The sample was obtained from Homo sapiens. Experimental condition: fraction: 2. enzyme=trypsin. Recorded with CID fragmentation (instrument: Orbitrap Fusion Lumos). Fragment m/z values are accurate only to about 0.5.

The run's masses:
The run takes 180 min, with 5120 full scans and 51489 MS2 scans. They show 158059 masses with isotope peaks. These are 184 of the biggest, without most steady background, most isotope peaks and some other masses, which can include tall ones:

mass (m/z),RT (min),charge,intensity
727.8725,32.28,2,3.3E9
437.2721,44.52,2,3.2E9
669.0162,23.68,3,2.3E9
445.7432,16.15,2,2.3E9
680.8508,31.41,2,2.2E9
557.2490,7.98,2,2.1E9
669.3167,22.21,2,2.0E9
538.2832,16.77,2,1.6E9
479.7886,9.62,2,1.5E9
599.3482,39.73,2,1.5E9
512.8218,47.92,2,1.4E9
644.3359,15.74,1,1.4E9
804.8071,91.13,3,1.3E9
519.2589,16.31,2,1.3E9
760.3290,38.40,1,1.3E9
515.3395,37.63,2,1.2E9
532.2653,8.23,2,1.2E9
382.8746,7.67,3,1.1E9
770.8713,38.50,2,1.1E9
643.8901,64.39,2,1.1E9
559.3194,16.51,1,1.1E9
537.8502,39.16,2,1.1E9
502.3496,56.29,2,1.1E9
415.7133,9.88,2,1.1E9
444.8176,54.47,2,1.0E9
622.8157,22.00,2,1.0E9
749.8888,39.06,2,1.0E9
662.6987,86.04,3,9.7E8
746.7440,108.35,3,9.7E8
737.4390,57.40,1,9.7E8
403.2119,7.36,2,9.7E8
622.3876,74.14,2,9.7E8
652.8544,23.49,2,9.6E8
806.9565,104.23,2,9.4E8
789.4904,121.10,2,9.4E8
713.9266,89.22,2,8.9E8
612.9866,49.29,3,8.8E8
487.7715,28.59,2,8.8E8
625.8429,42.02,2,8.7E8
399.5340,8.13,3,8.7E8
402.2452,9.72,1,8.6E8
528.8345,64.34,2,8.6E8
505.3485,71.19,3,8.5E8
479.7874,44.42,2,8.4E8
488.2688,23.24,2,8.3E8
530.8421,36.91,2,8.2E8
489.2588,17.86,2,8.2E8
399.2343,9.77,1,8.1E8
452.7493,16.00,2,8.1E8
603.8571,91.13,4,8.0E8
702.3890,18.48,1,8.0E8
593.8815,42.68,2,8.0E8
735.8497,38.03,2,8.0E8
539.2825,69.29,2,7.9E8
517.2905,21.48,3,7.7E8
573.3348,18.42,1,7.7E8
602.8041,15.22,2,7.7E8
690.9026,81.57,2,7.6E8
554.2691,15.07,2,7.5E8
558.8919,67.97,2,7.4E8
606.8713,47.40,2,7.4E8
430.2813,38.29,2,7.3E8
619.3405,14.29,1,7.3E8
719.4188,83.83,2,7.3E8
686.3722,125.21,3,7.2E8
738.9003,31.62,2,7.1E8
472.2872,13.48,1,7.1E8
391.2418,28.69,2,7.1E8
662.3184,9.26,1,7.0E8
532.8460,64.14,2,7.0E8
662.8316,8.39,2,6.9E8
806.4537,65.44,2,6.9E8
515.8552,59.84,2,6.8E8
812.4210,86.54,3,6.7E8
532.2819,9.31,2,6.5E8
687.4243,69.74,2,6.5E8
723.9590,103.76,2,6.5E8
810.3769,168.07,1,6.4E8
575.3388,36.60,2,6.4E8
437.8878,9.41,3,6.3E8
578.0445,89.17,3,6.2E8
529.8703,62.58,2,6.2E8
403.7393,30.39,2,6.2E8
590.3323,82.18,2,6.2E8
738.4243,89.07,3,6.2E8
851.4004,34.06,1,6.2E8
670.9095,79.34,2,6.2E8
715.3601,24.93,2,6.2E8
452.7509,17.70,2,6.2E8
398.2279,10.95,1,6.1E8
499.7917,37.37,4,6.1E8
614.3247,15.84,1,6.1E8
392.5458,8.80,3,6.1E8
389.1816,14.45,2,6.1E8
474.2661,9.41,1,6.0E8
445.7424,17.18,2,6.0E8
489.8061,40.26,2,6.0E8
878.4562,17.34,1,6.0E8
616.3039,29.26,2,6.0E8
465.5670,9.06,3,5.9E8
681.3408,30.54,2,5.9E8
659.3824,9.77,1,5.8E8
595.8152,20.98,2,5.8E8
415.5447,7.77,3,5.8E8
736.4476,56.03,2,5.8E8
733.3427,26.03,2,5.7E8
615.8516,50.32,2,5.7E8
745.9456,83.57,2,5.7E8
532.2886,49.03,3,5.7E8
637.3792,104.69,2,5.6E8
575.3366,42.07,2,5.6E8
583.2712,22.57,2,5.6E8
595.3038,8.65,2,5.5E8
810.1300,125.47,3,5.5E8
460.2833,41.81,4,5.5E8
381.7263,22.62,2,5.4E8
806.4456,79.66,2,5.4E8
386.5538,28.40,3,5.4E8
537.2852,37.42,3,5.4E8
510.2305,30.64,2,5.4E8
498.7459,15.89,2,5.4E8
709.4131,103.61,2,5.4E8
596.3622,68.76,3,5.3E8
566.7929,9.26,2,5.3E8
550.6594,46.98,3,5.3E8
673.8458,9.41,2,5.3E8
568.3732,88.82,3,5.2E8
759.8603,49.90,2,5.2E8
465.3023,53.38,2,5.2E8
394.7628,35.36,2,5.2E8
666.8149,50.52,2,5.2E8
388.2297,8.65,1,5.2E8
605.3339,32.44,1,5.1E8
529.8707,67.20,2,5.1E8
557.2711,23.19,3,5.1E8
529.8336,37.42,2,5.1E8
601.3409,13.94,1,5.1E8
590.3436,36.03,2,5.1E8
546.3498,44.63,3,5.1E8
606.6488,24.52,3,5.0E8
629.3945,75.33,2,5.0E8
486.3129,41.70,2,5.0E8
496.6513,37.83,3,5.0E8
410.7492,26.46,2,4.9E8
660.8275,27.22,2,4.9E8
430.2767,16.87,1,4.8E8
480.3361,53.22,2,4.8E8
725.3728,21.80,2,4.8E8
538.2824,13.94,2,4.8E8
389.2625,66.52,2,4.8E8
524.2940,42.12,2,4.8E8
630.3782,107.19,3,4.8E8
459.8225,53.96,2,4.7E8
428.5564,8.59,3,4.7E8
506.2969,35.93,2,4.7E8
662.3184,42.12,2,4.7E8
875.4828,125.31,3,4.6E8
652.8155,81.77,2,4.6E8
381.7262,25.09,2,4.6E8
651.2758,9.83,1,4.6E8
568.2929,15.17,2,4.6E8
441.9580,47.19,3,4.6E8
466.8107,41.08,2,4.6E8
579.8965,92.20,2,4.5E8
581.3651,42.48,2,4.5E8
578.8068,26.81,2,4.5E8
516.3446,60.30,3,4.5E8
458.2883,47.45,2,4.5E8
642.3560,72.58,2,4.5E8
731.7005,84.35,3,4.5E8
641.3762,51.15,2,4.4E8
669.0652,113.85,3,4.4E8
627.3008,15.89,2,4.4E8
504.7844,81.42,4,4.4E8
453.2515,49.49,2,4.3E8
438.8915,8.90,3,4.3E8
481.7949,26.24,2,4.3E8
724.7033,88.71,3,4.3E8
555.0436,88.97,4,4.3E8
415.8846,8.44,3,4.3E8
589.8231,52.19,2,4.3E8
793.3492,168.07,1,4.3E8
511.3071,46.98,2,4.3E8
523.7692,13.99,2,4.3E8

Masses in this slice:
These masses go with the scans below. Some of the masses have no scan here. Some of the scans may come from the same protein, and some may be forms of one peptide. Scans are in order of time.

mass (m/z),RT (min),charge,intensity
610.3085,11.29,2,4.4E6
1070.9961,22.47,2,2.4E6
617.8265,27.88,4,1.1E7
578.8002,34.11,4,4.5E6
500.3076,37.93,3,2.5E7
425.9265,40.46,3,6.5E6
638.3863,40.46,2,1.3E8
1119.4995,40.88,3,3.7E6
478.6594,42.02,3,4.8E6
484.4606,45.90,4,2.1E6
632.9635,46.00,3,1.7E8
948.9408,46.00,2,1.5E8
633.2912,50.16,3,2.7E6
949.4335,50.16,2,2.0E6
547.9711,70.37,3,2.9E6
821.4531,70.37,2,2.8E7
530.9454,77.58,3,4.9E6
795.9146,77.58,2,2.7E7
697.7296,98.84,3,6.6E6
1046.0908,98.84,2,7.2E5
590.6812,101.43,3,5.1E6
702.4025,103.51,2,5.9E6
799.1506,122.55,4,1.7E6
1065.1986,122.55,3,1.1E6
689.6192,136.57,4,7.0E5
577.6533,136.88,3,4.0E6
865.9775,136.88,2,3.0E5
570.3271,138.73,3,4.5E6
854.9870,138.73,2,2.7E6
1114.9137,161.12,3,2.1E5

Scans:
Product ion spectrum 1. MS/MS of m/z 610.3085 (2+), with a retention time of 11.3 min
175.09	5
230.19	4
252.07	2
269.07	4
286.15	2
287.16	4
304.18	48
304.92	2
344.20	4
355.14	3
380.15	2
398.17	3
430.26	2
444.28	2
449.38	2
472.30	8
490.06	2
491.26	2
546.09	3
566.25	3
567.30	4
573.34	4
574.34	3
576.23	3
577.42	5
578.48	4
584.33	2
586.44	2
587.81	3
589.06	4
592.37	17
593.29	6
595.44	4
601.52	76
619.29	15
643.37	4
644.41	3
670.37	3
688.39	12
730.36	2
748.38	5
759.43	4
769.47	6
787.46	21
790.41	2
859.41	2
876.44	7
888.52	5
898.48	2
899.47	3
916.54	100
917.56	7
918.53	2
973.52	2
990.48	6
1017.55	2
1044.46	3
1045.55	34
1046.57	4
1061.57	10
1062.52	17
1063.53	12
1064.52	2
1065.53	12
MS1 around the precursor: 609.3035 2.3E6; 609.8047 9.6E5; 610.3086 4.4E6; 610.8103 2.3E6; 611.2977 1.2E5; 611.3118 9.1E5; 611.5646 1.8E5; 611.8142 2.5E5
Best candidate: (tmt)-NQESVEER
Confidence in the match: 99%
From: Nuclear pore complex protein Nup93 (NUP93, Q8N1F7)
Explained peaks: 175.09 is y_1+, 286.15 is y_2-H2O+, 287.16 is y_2-NH3+, 304.18 is y_2+, 344.20 is b_1+, 444.28 is a_2+, 472.30 is b_2+, 573.34 is a_3+, 584.33 is b_3-NH3+, 601.52 is prec-H2O++, 619.29 is y_5+, 670.37 is b_4-H2O+, 688.39 is b_4+, 730.36 is y_6-H2O+, 748.38 is y_6+, 759.43 is a_5+, 769.47 is b_5-H2O+, 787.46 is b_5+, 859.41 is y_7-NH3+, 876.44 is y_7+, 888.52 is a_6+, 898.48 is b_6-H2O+, 899.47 is b_6-NH3+, 916.54 is b_6+, 917.56 is b_6+ M+1, 1017.55 is a_7+, 1045.55 is b_7+, 1046.57 is b_7+ M+1

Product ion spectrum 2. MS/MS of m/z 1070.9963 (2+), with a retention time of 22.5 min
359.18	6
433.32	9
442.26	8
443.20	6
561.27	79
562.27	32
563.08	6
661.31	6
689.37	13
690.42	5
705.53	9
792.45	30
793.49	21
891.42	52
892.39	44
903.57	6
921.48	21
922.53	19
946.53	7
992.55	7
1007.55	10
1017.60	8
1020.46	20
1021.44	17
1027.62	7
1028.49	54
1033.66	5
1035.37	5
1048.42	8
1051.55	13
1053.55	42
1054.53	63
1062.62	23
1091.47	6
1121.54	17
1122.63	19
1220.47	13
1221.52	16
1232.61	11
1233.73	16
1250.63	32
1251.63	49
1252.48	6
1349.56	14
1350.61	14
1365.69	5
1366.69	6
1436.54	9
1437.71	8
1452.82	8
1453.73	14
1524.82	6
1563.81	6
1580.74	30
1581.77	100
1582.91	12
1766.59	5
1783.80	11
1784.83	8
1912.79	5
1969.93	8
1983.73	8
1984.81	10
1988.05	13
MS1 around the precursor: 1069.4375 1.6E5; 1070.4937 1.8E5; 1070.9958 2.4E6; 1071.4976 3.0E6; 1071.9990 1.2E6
Best candidate: (tmt)-ESDGASDEAEESGSQGK(tmt)
Confidence in the match: 99%
From: Protein phosphatase 1B (PPM1B, O75688)
Explained peaks: 359.18 is b_1+, 433.32 is y_2+, 561.27 is b_3+ or y_3+, 661.31 is a_5+, 689.37 is b_5+, 690.42 is b_5+ M+1, 705.53 is y_5+, 792.45 is y_6+, 891.42 is b_7+, 903.57 is y_7-H2O+, 921.48 is y_7+, 992.55 is a_8+, 1020.46 is b_8+, 1091.47 is b_9+, 1121.54 is y_9+, 1220.47 is b_10+, 1232.61 is y_10-H2O+, 1250.63 is y_10+, 1349.56 is b_11+, 1350.61 is b_11+ M+1, 1365.69 is y_11+, 1436.54 is b_12+, 1437.71 is b_12+ M+1, 1452.82 is y_12+, 1563.81 is y_14-NH3+, 1580.74 is y_14+

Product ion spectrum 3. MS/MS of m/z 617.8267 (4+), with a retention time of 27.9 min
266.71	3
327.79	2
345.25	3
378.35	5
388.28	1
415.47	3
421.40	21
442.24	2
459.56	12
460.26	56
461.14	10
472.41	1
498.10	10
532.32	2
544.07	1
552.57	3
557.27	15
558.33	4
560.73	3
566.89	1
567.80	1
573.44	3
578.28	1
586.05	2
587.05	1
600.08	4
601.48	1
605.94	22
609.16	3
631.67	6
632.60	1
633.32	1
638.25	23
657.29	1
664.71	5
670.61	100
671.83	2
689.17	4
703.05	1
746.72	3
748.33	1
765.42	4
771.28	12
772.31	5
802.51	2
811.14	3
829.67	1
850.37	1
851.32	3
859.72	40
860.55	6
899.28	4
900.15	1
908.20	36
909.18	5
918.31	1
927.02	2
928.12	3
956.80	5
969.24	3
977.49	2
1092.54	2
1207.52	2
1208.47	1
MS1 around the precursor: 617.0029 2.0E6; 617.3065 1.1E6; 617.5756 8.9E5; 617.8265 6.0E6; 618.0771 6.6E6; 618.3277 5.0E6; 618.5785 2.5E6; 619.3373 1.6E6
Best candidate: (tmt)-DDPPPPEDDENK(tmt)EK(tmt)R
Confidence in the match: 99%
From: S-phase kinase-associated protein 1 (SKP1, P63208)
Explained peaks: 266.71 is y_2++, 345.25 is b_1+, 459.56 is y_7+++, 460.26 is b_2+, 461.14 is b_2+ M+1, 498.10 is y_8+++, 557.27 is b_3+, 558.33 is b_3+ M+1, 573.44 is y_10+++, 605.94 is y_11+++, 638.25 is y_12+++, 670.61 is y_13+++, 689.17 is y_7++, 746.72 is y_8++, 811.14 is y_9++, 859.72 is y_10++, 908.20 is y_11++, 956.80 is y_12++, 969.24 is b_13++, 977.49 is b_7+, 1092.54 is b_8+, 1207.52 is b_9+, 1208.47 is b_9+ M+1

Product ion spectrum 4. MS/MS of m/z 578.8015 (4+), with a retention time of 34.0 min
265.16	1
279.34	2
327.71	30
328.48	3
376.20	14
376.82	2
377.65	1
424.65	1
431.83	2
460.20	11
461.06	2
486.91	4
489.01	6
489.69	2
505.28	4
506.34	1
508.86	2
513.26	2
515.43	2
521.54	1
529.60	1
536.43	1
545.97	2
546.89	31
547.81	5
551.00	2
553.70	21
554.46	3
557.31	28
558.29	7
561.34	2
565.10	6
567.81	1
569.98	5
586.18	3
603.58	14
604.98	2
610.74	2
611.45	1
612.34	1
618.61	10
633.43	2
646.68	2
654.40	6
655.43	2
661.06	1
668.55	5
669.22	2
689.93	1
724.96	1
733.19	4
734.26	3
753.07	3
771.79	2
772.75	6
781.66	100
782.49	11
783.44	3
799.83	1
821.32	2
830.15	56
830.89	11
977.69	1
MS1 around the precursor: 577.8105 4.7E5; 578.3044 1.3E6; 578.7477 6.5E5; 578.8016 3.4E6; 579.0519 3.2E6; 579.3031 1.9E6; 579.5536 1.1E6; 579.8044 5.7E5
Relative to scan 3, this peptide measures about 156.10 Da lighter. The peaks in common include scan 3's b_2+ and b_3+. Shifted by that mass, divided by the ion's charge: scan 3's y_10++ to 781.66 (y_9++ here), y_11++ to 830.15 (y_10++ here), y_13+++ to 618.61 (y_12+++ here).
Best candidate: (tmt)-DDPPPPEDDENK(tmt)EK(tmt)
Confidence in the match: 99%
From: S-phase kinase-associated protein 1 (SKP1, P63208)
Explained peaks: 327.71 is b_4++, 376.20 is y_1+, 460.20 is b_2+, 461.06 is b_2+ M+1, 505.28 is y_2+, 506.34 is y_2+ M+1, 546.89 is b_8++, 553.70 is y_10+++ or y_5++, 557.31 is b_3+, 558.29 is b_3+ M+1, 618.61 is y_12+++, 654.40 is b_4+, 655.43 is b_4+ M+1, 781.66 is y_9++, 830.15 is y_10++

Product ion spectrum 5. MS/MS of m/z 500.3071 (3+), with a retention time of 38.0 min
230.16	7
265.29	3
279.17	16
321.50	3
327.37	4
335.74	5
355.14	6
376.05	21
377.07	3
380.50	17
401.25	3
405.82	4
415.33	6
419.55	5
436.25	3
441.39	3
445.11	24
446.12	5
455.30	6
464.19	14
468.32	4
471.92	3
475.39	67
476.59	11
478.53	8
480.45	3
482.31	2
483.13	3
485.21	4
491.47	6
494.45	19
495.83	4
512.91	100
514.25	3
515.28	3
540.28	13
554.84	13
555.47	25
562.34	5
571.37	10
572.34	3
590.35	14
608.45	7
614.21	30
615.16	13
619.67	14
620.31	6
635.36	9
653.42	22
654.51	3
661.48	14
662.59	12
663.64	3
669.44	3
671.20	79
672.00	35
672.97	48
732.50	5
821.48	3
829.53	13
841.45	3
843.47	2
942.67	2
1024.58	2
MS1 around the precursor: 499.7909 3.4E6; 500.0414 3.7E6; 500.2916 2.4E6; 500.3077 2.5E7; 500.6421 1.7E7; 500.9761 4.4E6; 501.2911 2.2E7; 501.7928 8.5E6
Best candidate: (tmt)-GNRLPAADVK(tmt)
Confidence in the match: 99%
From: Vacuolar protein sorting-associated protein 33A (VPS33A, Q96AX1)
Explained peaks: 279.17 is b_3++, 335.74 is b_4++, 401.25 is b_2+, 415.33 is y_6++, 455.30 is b_7++, 471.92 is y_7++, 475.39 is y_2+, 494.45 is prec-H2O+++, 512.91 is b_8++, 540.28 is b_3-NH3+, 562.34 is b_9++, 590.35 is y_3+, 653.42 is b_4-NH3+, 654.51 is b_4-NH3+ M+1, 661.48 is y_4+, 732.50 is y_5+, 821.48 is b_6-NH3+, 829.53 is y_6+, 942.67 is y_7+, 1024.58 is b_8+

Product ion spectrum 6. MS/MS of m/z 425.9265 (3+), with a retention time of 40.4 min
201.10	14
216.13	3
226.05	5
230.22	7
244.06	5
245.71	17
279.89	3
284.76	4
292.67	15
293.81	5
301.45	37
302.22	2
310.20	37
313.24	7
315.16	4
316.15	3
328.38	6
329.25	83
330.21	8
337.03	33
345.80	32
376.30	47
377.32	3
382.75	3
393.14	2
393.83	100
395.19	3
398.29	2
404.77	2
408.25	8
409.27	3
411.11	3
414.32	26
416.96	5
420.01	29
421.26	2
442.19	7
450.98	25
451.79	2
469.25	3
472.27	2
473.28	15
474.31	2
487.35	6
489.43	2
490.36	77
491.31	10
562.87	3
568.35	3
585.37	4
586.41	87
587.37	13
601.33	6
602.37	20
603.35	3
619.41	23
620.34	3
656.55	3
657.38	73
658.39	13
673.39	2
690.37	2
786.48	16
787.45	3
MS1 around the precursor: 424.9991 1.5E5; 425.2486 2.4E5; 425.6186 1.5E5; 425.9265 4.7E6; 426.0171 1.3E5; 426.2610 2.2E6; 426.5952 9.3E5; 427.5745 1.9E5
Best candidate: (tmt)-VASVAENK(tmt)
Confidence in the match: 99%
From: Nuclear pore complex protein Nup93 (NUP93, Q8N1F7)
Explained peaks: 245.71 is y_2++, 310.20 is y_3++, 329.25 is b_1+ or b_5++, 345.80 is y_4++, 376.30 is y_1+, 377.32 is y_1+ M+1, 393.83 is b_6++, 420.01 is prec-H2O+++, 450.98 is b_7++, 473.28 is y_2-NH3+, 487.35 is b_3+, 490.36 is y_2+, 491.31 is y_2+ M+1, 568.35 is b_4-H2O+, 586.41 is b_4+, 587.37 is b_4+ M+1, 601.33 is y_3-H2O+, 602.37 is y_3-NH3+, 603.35 is y_3-NH3+ M+1, 619.41 is y_3+, 620.34 is y_3+ M+1, 657.38 is b_5+, 658.39 is b_5+ M+1, 690.37 is y_4+, 786.48 is b_6+, 787.45 is b_6+ M+1

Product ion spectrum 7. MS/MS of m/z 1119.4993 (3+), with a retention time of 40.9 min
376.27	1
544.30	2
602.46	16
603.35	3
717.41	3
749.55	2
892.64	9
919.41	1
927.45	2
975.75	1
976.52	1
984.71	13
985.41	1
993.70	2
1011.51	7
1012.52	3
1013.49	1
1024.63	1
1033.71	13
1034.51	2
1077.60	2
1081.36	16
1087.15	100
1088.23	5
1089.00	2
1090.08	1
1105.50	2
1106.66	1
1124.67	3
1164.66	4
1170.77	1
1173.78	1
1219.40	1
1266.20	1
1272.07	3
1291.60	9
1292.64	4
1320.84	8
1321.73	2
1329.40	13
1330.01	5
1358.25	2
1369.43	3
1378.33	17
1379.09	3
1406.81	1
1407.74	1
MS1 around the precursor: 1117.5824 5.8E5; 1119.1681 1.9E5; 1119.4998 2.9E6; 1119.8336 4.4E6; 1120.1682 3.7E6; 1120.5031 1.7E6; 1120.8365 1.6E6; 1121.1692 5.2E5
Best candidate: (tmt)-EGQPSPADEK(tmt)GNDS(ph)DGEGESDDPEK(tmt)
Confidence in the match: 80%
Competing matches: (tmt)-EGQPS(ph)PADEK(tmt)GNDSDGEGESDDPEK(tmt) [10%]
The peaks do not settle the modification site.
From: Vacuolar protein sorting-associated protein 4B (VPS4B, O75351)
Explained peaks, taking the likeliest candidate: 544.30 is b_3+, 602.46 is y_3+, 603.35 is y_3+ M+1, 717.41 is y_4+, 892.64 is b_13++, 984.71 is b_15-H3PO4++, 1011.51 is b_8+, 1012.52 is b_8+ M+1, 1033.71 is b_15++, 1077.60 is b_17-H3PO4++, 1087.15 is prec-H3PO4+++, 1124.67 is y_17-H3PO4++, 1164.66 is y_17-H2O++, 1291.60 is y_10+, 1292.64 is y_10+ M+1, 1320.84 is b_21++, 1329.40 is b_22-H3PO4++, 1358.25 is y_22-H3PO4++, 1378.33 is b_22++

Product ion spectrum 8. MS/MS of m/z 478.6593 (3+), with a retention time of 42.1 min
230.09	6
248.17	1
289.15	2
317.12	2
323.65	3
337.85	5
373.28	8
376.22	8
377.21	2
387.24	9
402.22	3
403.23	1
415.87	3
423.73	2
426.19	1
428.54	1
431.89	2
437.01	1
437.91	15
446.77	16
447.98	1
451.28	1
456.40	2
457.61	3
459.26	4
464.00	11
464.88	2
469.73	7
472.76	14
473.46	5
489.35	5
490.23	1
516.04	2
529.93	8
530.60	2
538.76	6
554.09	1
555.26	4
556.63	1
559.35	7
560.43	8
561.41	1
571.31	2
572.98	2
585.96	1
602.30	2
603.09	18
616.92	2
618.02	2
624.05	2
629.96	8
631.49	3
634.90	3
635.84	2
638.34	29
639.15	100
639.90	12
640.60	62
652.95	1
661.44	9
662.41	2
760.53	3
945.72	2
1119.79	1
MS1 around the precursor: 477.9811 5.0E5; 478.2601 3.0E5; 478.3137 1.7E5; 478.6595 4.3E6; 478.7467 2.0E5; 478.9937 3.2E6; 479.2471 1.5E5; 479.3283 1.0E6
Best candidate: (tmt)-SK(tmt)VTAIK(tmt)
Confidence in the match: 99%
From: BET1 homolog (BET1, O15155)
Explained peaks: 337.85 is b_2++, 373.28 is y_6+++, 376.22 is y_1+, 377.21 is y_1+ M+1, 387.24 is b_3++, 437.91 is b_4++, 472.76 is prec-H2O+++, 473.46 is b_5++, 489.35 is y_2+, 490.23 is y_2+ M+1, 529.93 is b_6++, 559.35 is y_6++, 560.43 is y_3+, 561.41 is y_3+ M+1, 661.44 is y_4+, 662.41 is y_4+ M+1, 760.53 is y_5+

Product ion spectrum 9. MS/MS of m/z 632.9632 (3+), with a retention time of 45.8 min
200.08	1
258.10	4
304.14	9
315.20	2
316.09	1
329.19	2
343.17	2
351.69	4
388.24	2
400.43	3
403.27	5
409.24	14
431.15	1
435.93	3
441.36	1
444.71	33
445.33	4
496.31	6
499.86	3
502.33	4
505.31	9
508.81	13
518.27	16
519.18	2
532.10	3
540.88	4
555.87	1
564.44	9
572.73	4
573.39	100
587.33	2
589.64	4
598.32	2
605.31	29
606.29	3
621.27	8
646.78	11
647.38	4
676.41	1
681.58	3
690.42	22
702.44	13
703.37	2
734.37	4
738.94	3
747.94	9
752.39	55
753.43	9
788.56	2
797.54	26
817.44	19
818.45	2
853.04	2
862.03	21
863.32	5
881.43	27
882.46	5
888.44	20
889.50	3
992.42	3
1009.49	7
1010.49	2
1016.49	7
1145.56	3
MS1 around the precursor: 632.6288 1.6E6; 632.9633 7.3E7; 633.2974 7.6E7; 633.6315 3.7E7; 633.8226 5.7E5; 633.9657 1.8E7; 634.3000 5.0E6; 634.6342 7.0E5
Best candidate: (tmt)-SANAEDAQEFSDVER
Confidence in the match: 99%
From: Protein S100-A14 (S100A14, Q9HCY8)
Explained peaks: 304.14 is y_2+, 388.24 is b_2+, 403.27 is y_3+, 409.24 is b_6++, 435.93 is b_7-H2O++, 444.71 is b_7++, 496.31 is y_8-H2O++, 499.86 is b_8-H2O++, 502.33 is b_3+, 505.31 is y_8++, 508.81 is b_8++, 518.27 is y_4+, 519.18 is y_4+ M+1, 540.88 is y_9++, 564.44 is b_9-H2O++, 573.39 is b_4+ or b_9++, 598.32 is y_10++, 605.31 is y_5+, 606.29 is y_5+ M+1, 646.78 is b_10++, 690.42 is b_11++, 702.44 is b_5+, 703.37 is b_5+ M+1, 734.37 is y_6-H2O+, 738.94 is b_12-H2O++, 747.94 is b_12++, 752.39 is y_6+, 753.43 is y_6+ M+1, 797.54 is b_13++, 817.44 is b_6+, 818.45 is b_6+ M+1, 862.03 is b_14++, 881.43 is y_7+, 882.46 is y_7+ M+1, 888.44 is b_7+, 889.50 is b_7+ M+1, 992.42 is y_8-NH3+, 1009.49 is y_8+, 1010.49 is y_8+ M+1, 1016.49 is b_8+, 1145.56 is b_9+

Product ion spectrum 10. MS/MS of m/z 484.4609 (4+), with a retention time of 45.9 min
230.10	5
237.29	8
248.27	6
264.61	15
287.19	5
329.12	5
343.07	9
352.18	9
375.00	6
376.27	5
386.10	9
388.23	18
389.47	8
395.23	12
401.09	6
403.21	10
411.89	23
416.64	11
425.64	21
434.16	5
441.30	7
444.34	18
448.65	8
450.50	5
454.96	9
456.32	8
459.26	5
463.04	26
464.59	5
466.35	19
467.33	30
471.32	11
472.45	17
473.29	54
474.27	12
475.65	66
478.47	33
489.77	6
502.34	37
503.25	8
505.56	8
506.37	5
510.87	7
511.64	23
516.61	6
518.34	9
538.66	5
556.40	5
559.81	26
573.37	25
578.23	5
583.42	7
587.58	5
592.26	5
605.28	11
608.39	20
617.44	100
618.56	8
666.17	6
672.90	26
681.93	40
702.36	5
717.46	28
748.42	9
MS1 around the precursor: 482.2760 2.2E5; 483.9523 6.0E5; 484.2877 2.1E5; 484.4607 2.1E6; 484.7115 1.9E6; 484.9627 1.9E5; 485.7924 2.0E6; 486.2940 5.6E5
Best candidate: none found

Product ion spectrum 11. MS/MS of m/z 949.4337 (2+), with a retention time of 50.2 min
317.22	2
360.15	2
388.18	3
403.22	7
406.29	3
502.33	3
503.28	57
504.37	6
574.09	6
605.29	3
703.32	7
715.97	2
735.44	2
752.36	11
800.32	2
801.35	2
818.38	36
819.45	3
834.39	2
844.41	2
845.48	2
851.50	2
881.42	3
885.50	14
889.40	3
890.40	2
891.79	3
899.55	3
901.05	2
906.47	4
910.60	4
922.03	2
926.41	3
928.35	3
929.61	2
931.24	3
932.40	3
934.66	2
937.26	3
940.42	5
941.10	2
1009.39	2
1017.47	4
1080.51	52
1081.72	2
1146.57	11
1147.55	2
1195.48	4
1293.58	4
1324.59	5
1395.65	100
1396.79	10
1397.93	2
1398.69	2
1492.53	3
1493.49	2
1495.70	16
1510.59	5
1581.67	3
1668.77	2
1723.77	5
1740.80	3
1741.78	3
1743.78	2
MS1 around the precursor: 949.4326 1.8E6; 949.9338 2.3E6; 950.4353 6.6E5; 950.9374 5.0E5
Relative to scan 9, the neutral mass is about 0.99 Da heavier. Shared peaks include scan 9's b_2+, y_3+, y_5+, y_6+ and y_7+.
Best candidate: (tmt)-SAN(deam)AEDAQEFSDVER
Confidence in the match: 98%
From: Protein S100-A14 (S100A14, Q9HCY8)
Explained peaks: 317.22 is b_1+, 388.18 is b_2+, 403.22 is y_3+, 503.28 is b_3+, 504.37 is b_3+ M+1, 605.29 is y_5+, 703.32 is b_5+, 735.44 is y_6-NH3+, 752.36 is y_6+, 800.32 is b_6-H2O+, 818.38 is b_6+, 819.45 is b_6+ M+1, 881.42 is y_7+, 889.40 is b_7+, 890.40 is b_7+ M+1, 940.42 is prec-H2O++, 1017.47 is b_8+, 1080.51 is y_9+, 1146.57 is b_9+, 1147.55 is b_9+ M+1, 1195.48 is y_10+, 1293.58 is b_10+, 1324.59 is y_11+, 1395.65 is y_12+, 1396.79 is y_12+ M+1, 1492.53 is y_13-H2O+, 1493.49 is y_13-H2O+ M+1, 1495.70 is b_12+, 1510.59 is y_13+, 1581.67 is y_14+, 1723.77 is b_14+

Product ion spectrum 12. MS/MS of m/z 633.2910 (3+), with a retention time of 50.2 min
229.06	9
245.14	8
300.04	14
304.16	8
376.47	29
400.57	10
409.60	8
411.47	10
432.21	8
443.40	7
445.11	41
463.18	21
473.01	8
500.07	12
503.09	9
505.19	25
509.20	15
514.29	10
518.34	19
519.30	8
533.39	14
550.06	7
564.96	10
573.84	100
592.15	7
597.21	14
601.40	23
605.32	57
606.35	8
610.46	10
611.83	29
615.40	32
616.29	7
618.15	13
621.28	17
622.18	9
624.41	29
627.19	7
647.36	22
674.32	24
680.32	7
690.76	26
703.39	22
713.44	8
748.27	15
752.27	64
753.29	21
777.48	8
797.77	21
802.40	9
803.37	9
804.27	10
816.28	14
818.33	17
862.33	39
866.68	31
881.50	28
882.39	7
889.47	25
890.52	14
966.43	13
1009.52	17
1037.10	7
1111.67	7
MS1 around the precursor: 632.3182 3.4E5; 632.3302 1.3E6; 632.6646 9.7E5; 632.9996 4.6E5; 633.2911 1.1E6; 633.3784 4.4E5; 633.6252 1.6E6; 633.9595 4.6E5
The same neutral mass as scan 11, in a different charge state and at about the same time. The peaks in common include scan 11's b_5+, b_6+, b_7+, y_5+, y_6+ and y_7+.
Best candidate: (tmt)-SAN(deam)AEDAQEFSDVER
Confidence in the match: 90%
From: Protein S100-A14 (S100A14, Q9HCY8)
Explained peaks: 304.16 is y_2+, 445.11 is b_7++, 505.19 is y_8++, 509.20 is b_8++, 518.34 is y_4+, 519.30 is y_4+ M+1, 564.96 is b_9-H2O++, 573.84 is b_9++, 605.32 is y_5+, 606.35 is y_5+ M+1, 647.36 is b_10++, 690.76 is b_11++, 703.39 is b_5+, 748.27 is b_12++, 752.27 is y_6+, 753.29 is y_6+ M+1, 818.33 is b_6+, 862.33 is b_14++, 881.50 is y_7+, 882.39 is y_7+ M+1, 889.47 is b_7+, 890.52 is b_7+ M+1, 1009.52 is y_8+

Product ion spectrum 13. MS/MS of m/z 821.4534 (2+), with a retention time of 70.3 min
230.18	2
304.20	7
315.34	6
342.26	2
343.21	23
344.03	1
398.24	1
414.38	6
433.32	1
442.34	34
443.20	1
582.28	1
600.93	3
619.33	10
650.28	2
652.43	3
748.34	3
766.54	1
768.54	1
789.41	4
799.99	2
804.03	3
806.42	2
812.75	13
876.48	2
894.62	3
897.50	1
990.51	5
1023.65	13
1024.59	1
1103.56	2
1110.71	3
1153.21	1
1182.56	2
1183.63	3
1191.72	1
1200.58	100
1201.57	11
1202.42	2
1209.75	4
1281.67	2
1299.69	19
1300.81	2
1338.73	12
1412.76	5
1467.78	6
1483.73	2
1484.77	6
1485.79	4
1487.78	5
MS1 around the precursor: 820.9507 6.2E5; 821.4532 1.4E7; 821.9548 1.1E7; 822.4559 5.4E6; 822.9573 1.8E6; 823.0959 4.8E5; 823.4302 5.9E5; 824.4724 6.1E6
Compared with scan 1, the neutral mass is about 422.29 Da heavier. Shared peaks include that scan's y_2+, y_5+ and y_6+. Shifted by that mass: scan 1's b_1+ to 766.54 (b_5+ here), b_2+ to 894.62 (b_6+ here), b_4+ to 1110.71 (b_8+ here), b_5+ to 1209.75 (b_9+ here), b_6+ to 1338.73 (b_10+ here).
Best candidate: (tmt)-LVPLNQESVEER
Confidence in the match: 99%
From: Nuclear pore complex protein Nup93 (NUP93, Q8N1F7)
Explained peaks: 304.20 is y_2+, 315.34 is a_1+, 343.21 is b_1+, 414.38 is a_2+, 433.32 is y_3+, 442.34 is b_2+, 443.20 is b_2+ M+1, 600.93 is y_10++, 619.33 is y_5+, 652.43 is b_4+, 748.34 is y_6+, 766.54 is b_5+, 812.75 is prec-H2O++, 894.62 is b_6+, 990.51 is y_8+, 1023.65 is b_7+, 1024.59 is b_7+ M+1, 1103.56 is y_9+, 1110.71 is b_8+, 1182.56 is y_10-H2O+, 1183.63 is y_10-NH3+, 1191.72 is b_9-H2O+, 1200.58 is y_10+, 1201.57 is y_10+ M+1, 1209.75 is b_9+, 1281.67 is y_11-H2O+, 1299.69 is y_11+, 1300.81 is y_11+ M+1, 1338.73 is b_10+, 1467.78 is b_11+

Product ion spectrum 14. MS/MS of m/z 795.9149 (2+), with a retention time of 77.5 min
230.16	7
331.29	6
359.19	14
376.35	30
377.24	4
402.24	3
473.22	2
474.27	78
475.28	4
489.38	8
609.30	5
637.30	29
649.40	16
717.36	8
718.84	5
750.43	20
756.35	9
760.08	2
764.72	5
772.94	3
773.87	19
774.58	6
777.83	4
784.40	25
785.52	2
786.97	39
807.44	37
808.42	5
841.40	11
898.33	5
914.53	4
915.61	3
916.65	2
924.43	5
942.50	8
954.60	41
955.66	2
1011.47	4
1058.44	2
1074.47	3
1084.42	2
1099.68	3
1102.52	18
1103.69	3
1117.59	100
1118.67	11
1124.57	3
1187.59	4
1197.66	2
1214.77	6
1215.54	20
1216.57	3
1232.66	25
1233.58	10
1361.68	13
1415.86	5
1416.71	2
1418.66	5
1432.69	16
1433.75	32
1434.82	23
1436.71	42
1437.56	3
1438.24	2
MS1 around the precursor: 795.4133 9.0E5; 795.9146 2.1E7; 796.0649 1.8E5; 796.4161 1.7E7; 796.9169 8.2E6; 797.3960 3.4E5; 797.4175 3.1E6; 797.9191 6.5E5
Best candidate: (tmt)-EDYFGTC(cam)IK(tmt)
Confidence in the match: 99%
From: LIM domain-containing protein ajuba (AJUBA, Q96IF1)
Explained peaks: 331.29 is a_1+, 359.19 is b_1+, 376.35 is y_1+, 377.24 is y_1+ M+1, 474.27 is b_2+, 475.28 is b_2+ M+1, 489.38 is y_2+, 609.30 is a_3+, 637.30 is b_3+, 649.40 is y_3+, 750.43 is y_4+, 756.35 is a_4+, 784.40 is b_4+, 785.52 is b_4+ M+1, 786.97 is prec-H2O++, 807.44 is y_5+, 808.42 is y_5+ M+1, 841.40 is b_5+, 914.53 is a_6+, 924.43 is b_6-H2O+, 942.50 is b_6+, 954.60 is y_6+, 955.66 is y_6+ M+1, 1074.47 is a_7+, 1084.42 is b_7-H2O+, 1099.68 is y_7-H2O+, 1102.52 is b_7+, 1103.69 is b_7+ M+1, 1117.59 is y_7+, 1118.67 is y_7+ M+1, 1187.59 is a_8+, 1197.66 is b_8-H2O+, 1215.54 is b_8+, 1216.57 is b_8+ M+1, 1232.66 is y_8+, 1233.58 is y_8+ M+1

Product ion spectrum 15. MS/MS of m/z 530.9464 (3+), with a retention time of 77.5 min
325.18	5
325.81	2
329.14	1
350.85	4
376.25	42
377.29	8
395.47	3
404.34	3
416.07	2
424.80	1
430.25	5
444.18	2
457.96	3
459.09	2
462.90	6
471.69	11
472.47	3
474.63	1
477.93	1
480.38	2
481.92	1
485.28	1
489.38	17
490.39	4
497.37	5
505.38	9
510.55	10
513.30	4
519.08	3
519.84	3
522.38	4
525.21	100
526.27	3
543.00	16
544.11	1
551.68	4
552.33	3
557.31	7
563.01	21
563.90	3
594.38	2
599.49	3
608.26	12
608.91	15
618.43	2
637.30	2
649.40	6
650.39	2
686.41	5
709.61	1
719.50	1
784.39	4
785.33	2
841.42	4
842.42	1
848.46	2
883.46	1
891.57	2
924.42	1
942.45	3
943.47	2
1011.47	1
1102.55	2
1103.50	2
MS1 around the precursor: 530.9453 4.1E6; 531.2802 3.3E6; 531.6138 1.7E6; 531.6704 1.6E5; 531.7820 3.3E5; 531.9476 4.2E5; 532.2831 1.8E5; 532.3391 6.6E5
Same neutral mass as scan 14, in a different charge state and at about the same time. Shared peaks include scan 14's b_4+, b_5+, b_6+, b_7+, y_1+, y_2+ and y_3+.
Best candidate: (tmt)-EDYFGTC(cam)IK(tmt)
Confidence in the match: 99%
From: LIM domain-containing protein ajuba (AJUBA, Q96IF1)
Explained peaks: 325.18 is y_3++, 376.25 is y_1+, 377.29 is y_1+ M+1, 404.34 is y_5++, 471.69 is b_6++, 489.38 is y_2+, 490.39 is y_2+ M+1, 525.21 is prec-H2O+++, 543.00 is b_7-H2O++, 551.68 is b_7++, 608.26 is b_8++, 649.40 is y_3+, 650.39 is y_3+ M+1, 784.39 is b_4+, 785.33 is b_4+ M+1, 841.42 is b_5+, 842.42 is b_5+ M+1, 942.45 is b_6+, 943.47 is b_6+ M+1, 1102.55 is b_7+, 1103.50 is b_7+ M+1

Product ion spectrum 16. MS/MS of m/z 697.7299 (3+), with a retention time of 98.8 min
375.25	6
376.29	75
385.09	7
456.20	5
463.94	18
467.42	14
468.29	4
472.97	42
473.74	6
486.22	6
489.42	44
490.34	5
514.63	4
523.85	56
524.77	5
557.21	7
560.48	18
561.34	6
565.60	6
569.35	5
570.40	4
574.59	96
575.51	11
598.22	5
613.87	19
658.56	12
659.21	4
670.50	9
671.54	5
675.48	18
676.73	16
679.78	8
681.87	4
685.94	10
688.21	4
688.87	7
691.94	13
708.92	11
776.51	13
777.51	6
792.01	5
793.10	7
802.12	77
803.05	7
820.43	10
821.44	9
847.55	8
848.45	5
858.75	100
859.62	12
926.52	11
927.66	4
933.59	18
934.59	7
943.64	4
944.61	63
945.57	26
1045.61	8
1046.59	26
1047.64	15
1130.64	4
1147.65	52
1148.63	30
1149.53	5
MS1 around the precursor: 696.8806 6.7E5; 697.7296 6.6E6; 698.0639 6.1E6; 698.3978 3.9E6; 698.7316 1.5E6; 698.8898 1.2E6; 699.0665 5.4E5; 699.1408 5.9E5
Best candidate: (tmt)-QM(ox)TDVLLTPATDALK(tmt)
Confidence in the match: 99%
From: Nuclear pore complex protein Nup93 (NUP93, Q8N1F7)
Explained peaks: 376.29 is y_1+, 463.94 is y_7-H2O++, 467.42 is b_6++, 472.97 is y_7++, 489.42 is y_2+, 490.34 is y_2+ M+1, 560.48 is y_3+, 561.34 is y_3+ M+1, 574.59 is b_8++, 613.87 is b_9-H2O++, 658.56 is b_10++, 675.48 is y_4+, 685.94 is y_11++, 691.94 is prec-H2O+++, 708.92 is b_11++, 776.51 is y_5+, 777.51 is y_5+ M+1, 802.12 is b_13++, 820.43 is b_5+, 847.55 is y_6+, 848.45 is y_6+ M+1, 858.75 is b_14++, 933.59 is b_6+, 934.59 is b_6+ M+1, 944.61 is y_7+, 945.57 is y_7+ M+1, 1045.61 is y_8+, 1046.59 is b_7+, 1047.64 is b_7+ M+1, 1130.64 is b_8-NH3+, 1147.65 is b_8+, 1148.63 is b_8+ M+1

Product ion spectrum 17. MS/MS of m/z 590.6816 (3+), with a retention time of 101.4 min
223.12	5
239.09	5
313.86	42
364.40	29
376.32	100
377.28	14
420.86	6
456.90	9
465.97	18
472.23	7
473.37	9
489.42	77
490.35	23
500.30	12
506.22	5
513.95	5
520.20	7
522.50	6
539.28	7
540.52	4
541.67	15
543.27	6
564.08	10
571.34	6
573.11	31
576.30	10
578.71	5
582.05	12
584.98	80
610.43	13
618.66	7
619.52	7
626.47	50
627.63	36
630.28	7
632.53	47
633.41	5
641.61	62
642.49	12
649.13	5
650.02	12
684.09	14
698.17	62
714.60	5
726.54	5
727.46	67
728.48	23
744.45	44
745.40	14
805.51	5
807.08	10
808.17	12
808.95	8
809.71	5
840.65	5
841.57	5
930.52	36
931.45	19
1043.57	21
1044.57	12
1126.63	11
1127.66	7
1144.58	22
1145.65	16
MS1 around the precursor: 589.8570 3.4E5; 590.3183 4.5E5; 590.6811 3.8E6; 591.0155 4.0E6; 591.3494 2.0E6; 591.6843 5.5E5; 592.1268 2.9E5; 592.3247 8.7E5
Best candidate: (tmt)-LEASNWLTHIK(tmt)
Confidence in the match: 99%
From: Myotubularin-related protein 9 (MTMR9, Q96QG7)
Explained peaks: 313.86 is y_3++, 376.32 is y_1+, 377.28 is y_1+ M+1, 420.86 is y_5++, 456.90 is b_6-H2O++, 465.97 is b_6++, 472.23 is b_2+, 489.42 is y_2+, 490.35 is y_2+ M+1, 522.50 is b_7++, 543.27 is b_3+, 564.08 is b_8-H2O++, 573.11 is b_8++, 584.98 is prec-H2O+++, 626.47 is y_3+, 630.28 is b_4+, 632.53 is b_9-H2O++, 641.61 is b_9++, 650.02 is y_9++, 698.17 is b_10++, 714.60 is y_10++, 727.46 is y_4+, 728.48 is y_4+ M+1, 744.45 is b_5+, 745.40 is b_5+ M+1, 840.65 is y_5+, 930.52 is b_6+, 931.45 is b_6+ M+1, 1043.57 is b_7+, 1044.57 is b_7+ M+1, 1126.63 is b_8-H2O+, 1144.58 is b_8+, 1145.65 is b_8+ M+1

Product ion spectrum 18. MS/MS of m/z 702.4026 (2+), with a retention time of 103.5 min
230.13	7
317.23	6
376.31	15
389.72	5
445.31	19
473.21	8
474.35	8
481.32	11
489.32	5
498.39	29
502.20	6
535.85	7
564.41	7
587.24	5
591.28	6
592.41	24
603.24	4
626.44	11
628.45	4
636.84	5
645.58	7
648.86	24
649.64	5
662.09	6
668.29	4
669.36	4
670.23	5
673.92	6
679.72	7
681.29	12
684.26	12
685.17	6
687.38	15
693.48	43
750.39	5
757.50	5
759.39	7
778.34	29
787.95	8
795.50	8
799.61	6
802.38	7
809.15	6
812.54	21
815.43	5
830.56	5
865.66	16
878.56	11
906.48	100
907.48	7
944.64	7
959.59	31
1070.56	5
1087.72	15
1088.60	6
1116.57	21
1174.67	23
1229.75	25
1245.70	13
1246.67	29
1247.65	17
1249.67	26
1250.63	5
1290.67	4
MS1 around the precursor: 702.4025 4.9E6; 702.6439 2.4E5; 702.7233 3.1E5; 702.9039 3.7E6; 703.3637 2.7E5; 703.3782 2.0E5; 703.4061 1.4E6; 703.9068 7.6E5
Best candidate: (tmt)-SQFWQPLLR
Confidence in the match: 99%
From: Ribosomal biogenesis protein LAS1L (LAS1L, Q9Y4W2)
Explained peaks: 317.23 is b_1+, 445.31 is b_2+, 481.32 is y_4-NH3+, 498.39 is y_4+, 564.41 is a_3+, 592.41 is b_3+, 626.44 is y_5+, 693.48 is prec-H2O++, 778.34 is b_4+, 795.50 is y_6-NH3+, 812.54 is y_6+, 878.56 is a_5+, 906.48 is b_5+, 907.48 is b_5+ M+1, 959.59 is y_7+, 1070.56 is y_8-NH3+, 1087.72 is y_8+, 1088.60 is y_8+ M+1, 1116.57 is b_7+, 1229.75 is b_8+

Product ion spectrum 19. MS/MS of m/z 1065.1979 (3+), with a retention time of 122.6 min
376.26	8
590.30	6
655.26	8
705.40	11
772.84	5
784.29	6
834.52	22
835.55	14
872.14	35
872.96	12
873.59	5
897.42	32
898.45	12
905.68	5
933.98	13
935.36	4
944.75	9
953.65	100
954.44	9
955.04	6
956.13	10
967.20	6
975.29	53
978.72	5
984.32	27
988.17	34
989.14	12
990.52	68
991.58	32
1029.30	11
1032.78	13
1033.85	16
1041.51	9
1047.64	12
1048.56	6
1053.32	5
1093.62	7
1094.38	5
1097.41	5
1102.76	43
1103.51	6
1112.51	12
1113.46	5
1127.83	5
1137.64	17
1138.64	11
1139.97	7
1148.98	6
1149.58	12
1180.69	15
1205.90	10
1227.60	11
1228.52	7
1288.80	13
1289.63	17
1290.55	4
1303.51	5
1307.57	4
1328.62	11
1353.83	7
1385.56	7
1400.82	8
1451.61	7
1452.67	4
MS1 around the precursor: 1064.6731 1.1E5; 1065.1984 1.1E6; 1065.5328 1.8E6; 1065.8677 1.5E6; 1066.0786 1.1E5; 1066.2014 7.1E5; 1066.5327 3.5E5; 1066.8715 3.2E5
Best candidate: (tmt)-YFDEISQDTGK(tmt)YC(triox)FGVEDTLK(tmt)
Confidence in the match: 90%
From: Eukaryotic peptide chain release factor subunit 1 (ETF1, P62495)
Explained peaks: 376.26 is y_1+, 590.30 is y_3+, 655.26 is b_3+, 705.40 is y_4+, 784.29 is b_4+, 834.52 is y_5+, 835.55 is y_5+ M+1, 872.14 is b_11++, 897.42 is b_5+, 898.45 is b_5+ M+1, 933.98 is y_12++, 944.75 is b_12-H2O++, 953.65 is b_12++, 990.52 is y_7+, 991.58 is y_7+ M+1, 1029.30 is b_13++, 1041.51 is y_14++, 1093.62 is b_14-H2O++, 1102.76 is b_14++, 1112.51 is b_7+, 1113.46 is b_7+ M+1, 1137.64 is y_8+, 1138.64 is y_8+ M+1, 1148.98 is y_16++, 1180.69 is b_16++, 1205.90 is y_17++, 1227.60 is b_8+, 1228.52 is b_8+ M+1, 1288.80 is y_9+, 1328.62 is b_9+, 1385.56 is b_10+, 1400.82 is b_20-H2O++, 1451.61 is y_10+, 1452.67 is y_10+ M+1

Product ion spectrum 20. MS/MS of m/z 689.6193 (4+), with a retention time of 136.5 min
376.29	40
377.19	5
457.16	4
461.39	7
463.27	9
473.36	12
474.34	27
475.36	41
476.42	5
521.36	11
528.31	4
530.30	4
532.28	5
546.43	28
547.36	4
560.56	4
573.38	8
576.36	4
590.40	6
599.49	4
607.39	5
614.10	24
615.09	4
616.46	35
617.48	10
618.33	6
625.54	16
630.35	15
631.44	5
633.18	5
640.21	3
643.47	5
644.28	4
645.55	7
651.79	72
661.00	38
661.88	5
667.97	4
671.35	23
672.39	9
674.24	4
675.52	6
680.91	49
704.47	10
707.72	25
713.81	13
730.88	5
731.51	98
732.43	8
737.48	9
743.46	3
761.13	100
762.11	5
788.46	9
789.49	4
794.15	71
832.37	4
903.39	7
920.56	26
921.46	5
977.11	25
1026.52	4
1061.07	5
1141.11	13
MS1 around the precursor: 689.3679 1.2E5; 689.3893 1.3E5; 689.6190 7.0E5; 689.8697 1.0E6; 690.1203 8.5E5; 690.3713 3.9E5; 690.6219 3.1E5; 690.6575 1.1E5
Best candidate: (tmt)-GHPATDLPTEEDFEALVSAAVK(tmt)
Confidence in the match: 90%
From: DNA-binding protein SMUBP-2 (IGHMBP2, P38935)
Explained peaks: 376.29 is y_1+, 377.19 is y_1+ M+1, 461.39 is b_7++, 475.36 is y_2+, 476.42 is y_2+ M+1, 521.36 is b_3+, 546.43 is y_3+, 547.36 is y_3+ M+1, 599.49 is y_4-H2O+, 617.48 is y_4+, 704.47 is y_5+, 920.56 is b_15++, 977.11 is b_16++, 1026.52 is b_17++, 1141.11 is b_20++

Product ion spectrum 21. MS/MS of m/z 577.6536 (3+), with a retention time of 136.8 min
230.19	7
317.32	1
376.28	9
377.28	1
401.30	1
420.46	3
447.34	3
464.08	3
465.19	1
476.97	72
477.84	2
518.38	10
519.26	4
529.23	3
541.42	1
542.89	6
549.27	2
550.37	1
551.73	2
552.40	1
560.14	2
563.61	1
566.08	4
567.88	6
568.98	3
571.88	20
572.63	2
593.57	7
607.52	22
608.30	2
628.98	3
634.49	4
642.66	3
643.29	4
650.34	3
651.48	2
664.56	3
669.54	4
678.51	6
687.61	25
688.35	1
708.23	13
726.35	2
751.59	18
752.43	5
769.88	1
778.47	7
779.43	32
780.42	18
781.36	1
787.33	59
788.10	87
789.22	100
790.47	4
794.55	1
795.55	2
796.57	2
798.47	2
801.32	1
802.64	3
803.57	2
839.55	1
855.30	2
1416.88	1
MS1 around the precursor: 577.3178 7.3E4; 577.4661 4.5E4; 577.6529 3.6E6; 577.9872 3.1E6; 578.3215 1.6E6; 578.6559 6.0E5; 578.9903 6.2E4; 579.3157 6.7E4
Best candidate: (tmt)-SFWELIGEAAK(tmt) plus a sodium ion in place of a proton (+21.982 Da), site not determined
Confidence in the match: 90%
From: Protein S100-A14 (S100A14, Q9HCY8)
Explained peaks: 376.28 is y_1+, 377.28 is y_1+ M+1, 420.46 is y_6++, 447.34 is y_2+, 476.97 is y_7++, 518.38 is y_3+, 519.26 is y_3+ M+1, 571.88 is prec-H2O+++, 607.52 is b_8++, 650.34 is b_3+, 678.51 is b_10++, 708.23 is y_10++, 751.59 is a_4+, 779.43 is b_4+, 780.42 is b_4+ M+1, 839.55 is y_6+

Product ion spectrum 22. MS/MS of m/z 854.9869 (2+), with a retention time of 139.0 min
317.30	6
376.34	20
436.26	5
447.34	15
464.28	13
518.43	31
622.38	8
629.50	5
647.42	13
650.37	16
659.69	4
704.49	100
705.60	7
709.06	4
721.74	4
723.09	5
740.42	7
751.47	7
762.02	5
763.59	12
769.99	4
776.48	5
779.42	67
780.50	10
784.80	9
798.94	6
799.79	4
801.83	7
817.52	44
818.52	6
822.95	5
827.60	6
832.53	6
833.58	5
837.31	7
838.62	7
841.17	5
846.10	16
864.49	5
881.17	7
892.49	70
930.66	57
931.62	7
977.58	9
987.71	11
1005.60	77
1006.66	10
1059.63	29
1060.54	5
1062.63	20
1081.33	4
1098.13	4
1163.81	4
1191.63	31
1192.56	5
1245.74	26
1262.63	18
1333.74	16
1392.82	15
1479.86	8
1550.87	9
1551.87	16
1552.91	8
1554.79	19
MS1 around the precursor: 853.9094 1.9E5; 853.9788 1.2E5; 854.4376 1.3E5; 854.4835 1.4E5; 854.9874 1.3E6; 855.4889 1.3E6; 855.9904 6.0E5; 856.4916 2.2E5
Relative to scan 21, the neutral mass is about 21.98 Da lighter. Shared peaks include that scan's b_3+, b_4+, y_1+, y_2+ and y_3+. Shifted by that mass: that scan's y_6+ to 817.52.
Best candidate: (tmt)-SFWELIGEAAK(tmt)
Confidence in the match: 99%
From: Protein S100-A14 (S100A14, Q9HCY8)
Explained peaks: 317.30 is b_1+, 376.34 is y_1+, 436.26 is a_2+, 447.34 is y_2+, 464.28 is b_2+, 518.43 is y_3+, 622.38 is a_3+, 629.50 is y_4-H2O+, 647.42 is y_4+, 650.37 is b_3+, 704.49 is y_5+, 705.60 is y_5+ M+1, 751.47 is a_4+, 779.42 is b_4+, 780.50 is b_4+ M+1, 817.52 is y_6+, 818.52 is y_6+ M+1, 846.10 is prec-H2O++, 864.49 is a_5+, 892.49 is b_5+, 930.66 is y_7+, 931.62 is y_7+ M+1, 977.58 is a_6+, 987.71 is b_6-H2O+, 1005.60 is b_6+, 1006.66 is b_6+ M+1, 1059.63 is y_8+, 1060.54 is y_8+ M+1, 1062.63 is b_7+, 1191.63 is b_8+, 1192.56 is b_8+ M+1, 1245.74 is y_9+, 1262.63 is b_9+, 1333.74 is b_10+, 1392.82 is y_10+

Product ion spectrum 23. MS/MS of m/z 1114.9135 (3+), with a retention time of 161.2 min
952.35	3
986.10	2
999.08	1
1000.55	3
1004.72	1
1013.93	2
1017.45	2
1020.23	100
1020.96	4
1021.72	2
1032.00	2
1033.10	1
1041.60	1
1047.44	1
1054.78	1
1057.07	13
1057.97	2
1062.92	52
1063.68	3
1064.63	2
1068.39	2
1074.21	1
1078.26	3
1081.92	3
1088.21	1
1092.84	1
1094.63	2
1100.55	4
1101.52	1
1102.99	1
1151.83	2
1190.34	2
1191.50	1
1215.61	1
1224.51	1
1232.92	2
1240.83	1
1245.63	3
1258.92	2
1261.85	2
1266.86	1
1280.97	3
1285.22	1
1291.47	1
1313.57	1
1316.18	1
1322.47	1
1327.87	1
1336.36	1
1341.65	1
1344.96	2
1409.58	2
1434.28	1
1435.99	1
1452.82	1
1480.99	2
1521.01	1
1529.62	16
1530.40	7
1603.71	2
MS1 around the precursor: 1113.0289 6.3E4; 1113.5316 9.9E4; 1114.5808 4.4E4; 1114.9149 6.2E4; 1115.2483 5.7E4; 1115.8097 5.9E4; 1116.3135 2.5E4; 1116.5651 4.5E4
Best candidate: no confident match

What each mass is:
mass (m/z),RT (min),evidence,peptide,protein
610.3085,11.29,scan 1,(tmt)-NQESVEER,NUP93
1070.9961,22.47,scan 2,(tmt)-ESDGASDEAEESGSQGK(tmt),PPM1B
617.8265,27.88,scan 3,(tmt)-DDPPPPEDDENK(tmt)EK(tmt)R,SKP1
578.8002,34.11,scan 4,(tmt)-DDPPPPEDDENK(tmt)EK(tmt),SKP1
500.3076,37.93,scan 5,(tmt)-GNRLPAADVK(tmt),VPS33A
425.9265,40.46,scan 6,(tmt)-VASVAENK(tmt),NUP93
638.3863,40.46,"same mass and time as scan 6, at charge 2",(tmt)-VASVAENK(tmt),NUP93
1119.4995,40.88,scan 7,(tmt)-EGQPSPADEK(tmt)GNDS(ph)DGEGESDDPEK(tmt) (site uncertain),VPS4B
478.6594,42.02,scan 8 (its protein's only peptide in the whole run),(tmt)-SK(tmt)VTAIK(tmt),BET1 (rests on one peptide)
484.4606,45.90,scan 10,unknown,-
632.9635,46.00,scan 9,(tmt)-SANAEDAQEFSDVER,S100A14
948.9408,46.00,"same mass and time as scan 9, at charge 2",(tmt)-SANAEDAQEFSDVER,S100A14
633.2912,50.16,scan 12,(tmt)-SAN(deam)AEDAQEFSDVER,S100A14
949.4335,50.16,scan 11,(tmt)-SAN(deam)AEDAQEFSDVER,S100A14
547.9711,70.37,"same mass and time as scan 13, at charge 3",(tmt)-LVPLNQESVEER,NUP93
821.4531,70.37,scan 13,(tmt)-LVPLNQESVEER,NUP93
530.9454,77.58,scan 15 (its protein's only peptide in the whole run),(tmt)-EDYFGTC(cam)IK(tmt),AJUBA (rests on one peptide)
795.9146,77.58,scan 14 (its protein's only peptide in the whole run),(tmt)-EDYFGTC(cam)IK(tmt),AJUBA (rests on one peptide)
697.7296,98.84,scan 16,(tmt)-QM(ox)TDVLLTPATDALK(tmt),NUP93
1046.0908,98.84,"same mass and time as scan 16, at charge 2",(tmt)-QM(ox)TDVLLTPATDALK(tmt),NUP93
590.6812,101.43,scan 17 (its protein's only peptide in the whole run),(tmt)-LEASNWLTHIK(tmt),MTMR9 (rests on one peptide)
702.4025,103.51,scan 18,(tmt)-SQFWQPLLR,LAS1L
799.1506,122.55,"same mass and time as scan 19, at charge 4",(tmt)-YFDEISQDTGK(tmt)YC(triox)FGVEDTLK(tmt),ETF1
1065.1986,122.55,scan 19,(tmt)-YFDEISQDTGK(tmt)YC(triox)FGVEDTLK(tmt),ETF1
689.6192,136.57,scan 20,(tmt)-GHPATDLPTEEDFEALVSAAVK(tmt),IGHMBP2
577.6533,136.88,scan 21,"(tmt)-SFWELIGEAAK(tmt) and a sodium ion in place of a proton (+21.982 Da), position not fixed by the fragments",S100A14
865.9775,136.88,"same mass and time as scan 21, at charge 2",(tmt)-SFWELIGEAAK(tmt) with a sodium ion in place of a proton (+21.982 Da) (unlocalised),S100A14
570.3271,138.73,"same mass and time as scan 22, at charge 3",(tmt)-SFWELIGEAAK(tmt),S100A14
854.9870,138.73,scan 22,(tmt)-SFWELIGEAAK(tmt),S100A14
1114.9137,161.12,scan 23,unknown,-

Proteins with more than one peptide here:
- Scans 1, 6, 13 and 16: 4 peptides of Nuclear pore complex protein Nup93 (NUP93, Q8N1F7). These scans cover residues 229-243, 612-619 and 719-730 of its 819 residues.
- Scans 3 and 4: 2 peptides of S-phase kinase-associated protein 1 (SKP1, P63208). These scans cover residues 67-81 of its 163 residues.
- Scans 9, 11, 12, 21 and 22: 2 peptides of Protein S100-A14 (S100A14, Q9HCY8). These scans cover residues 6-20 and 83-93 of its 104 residues.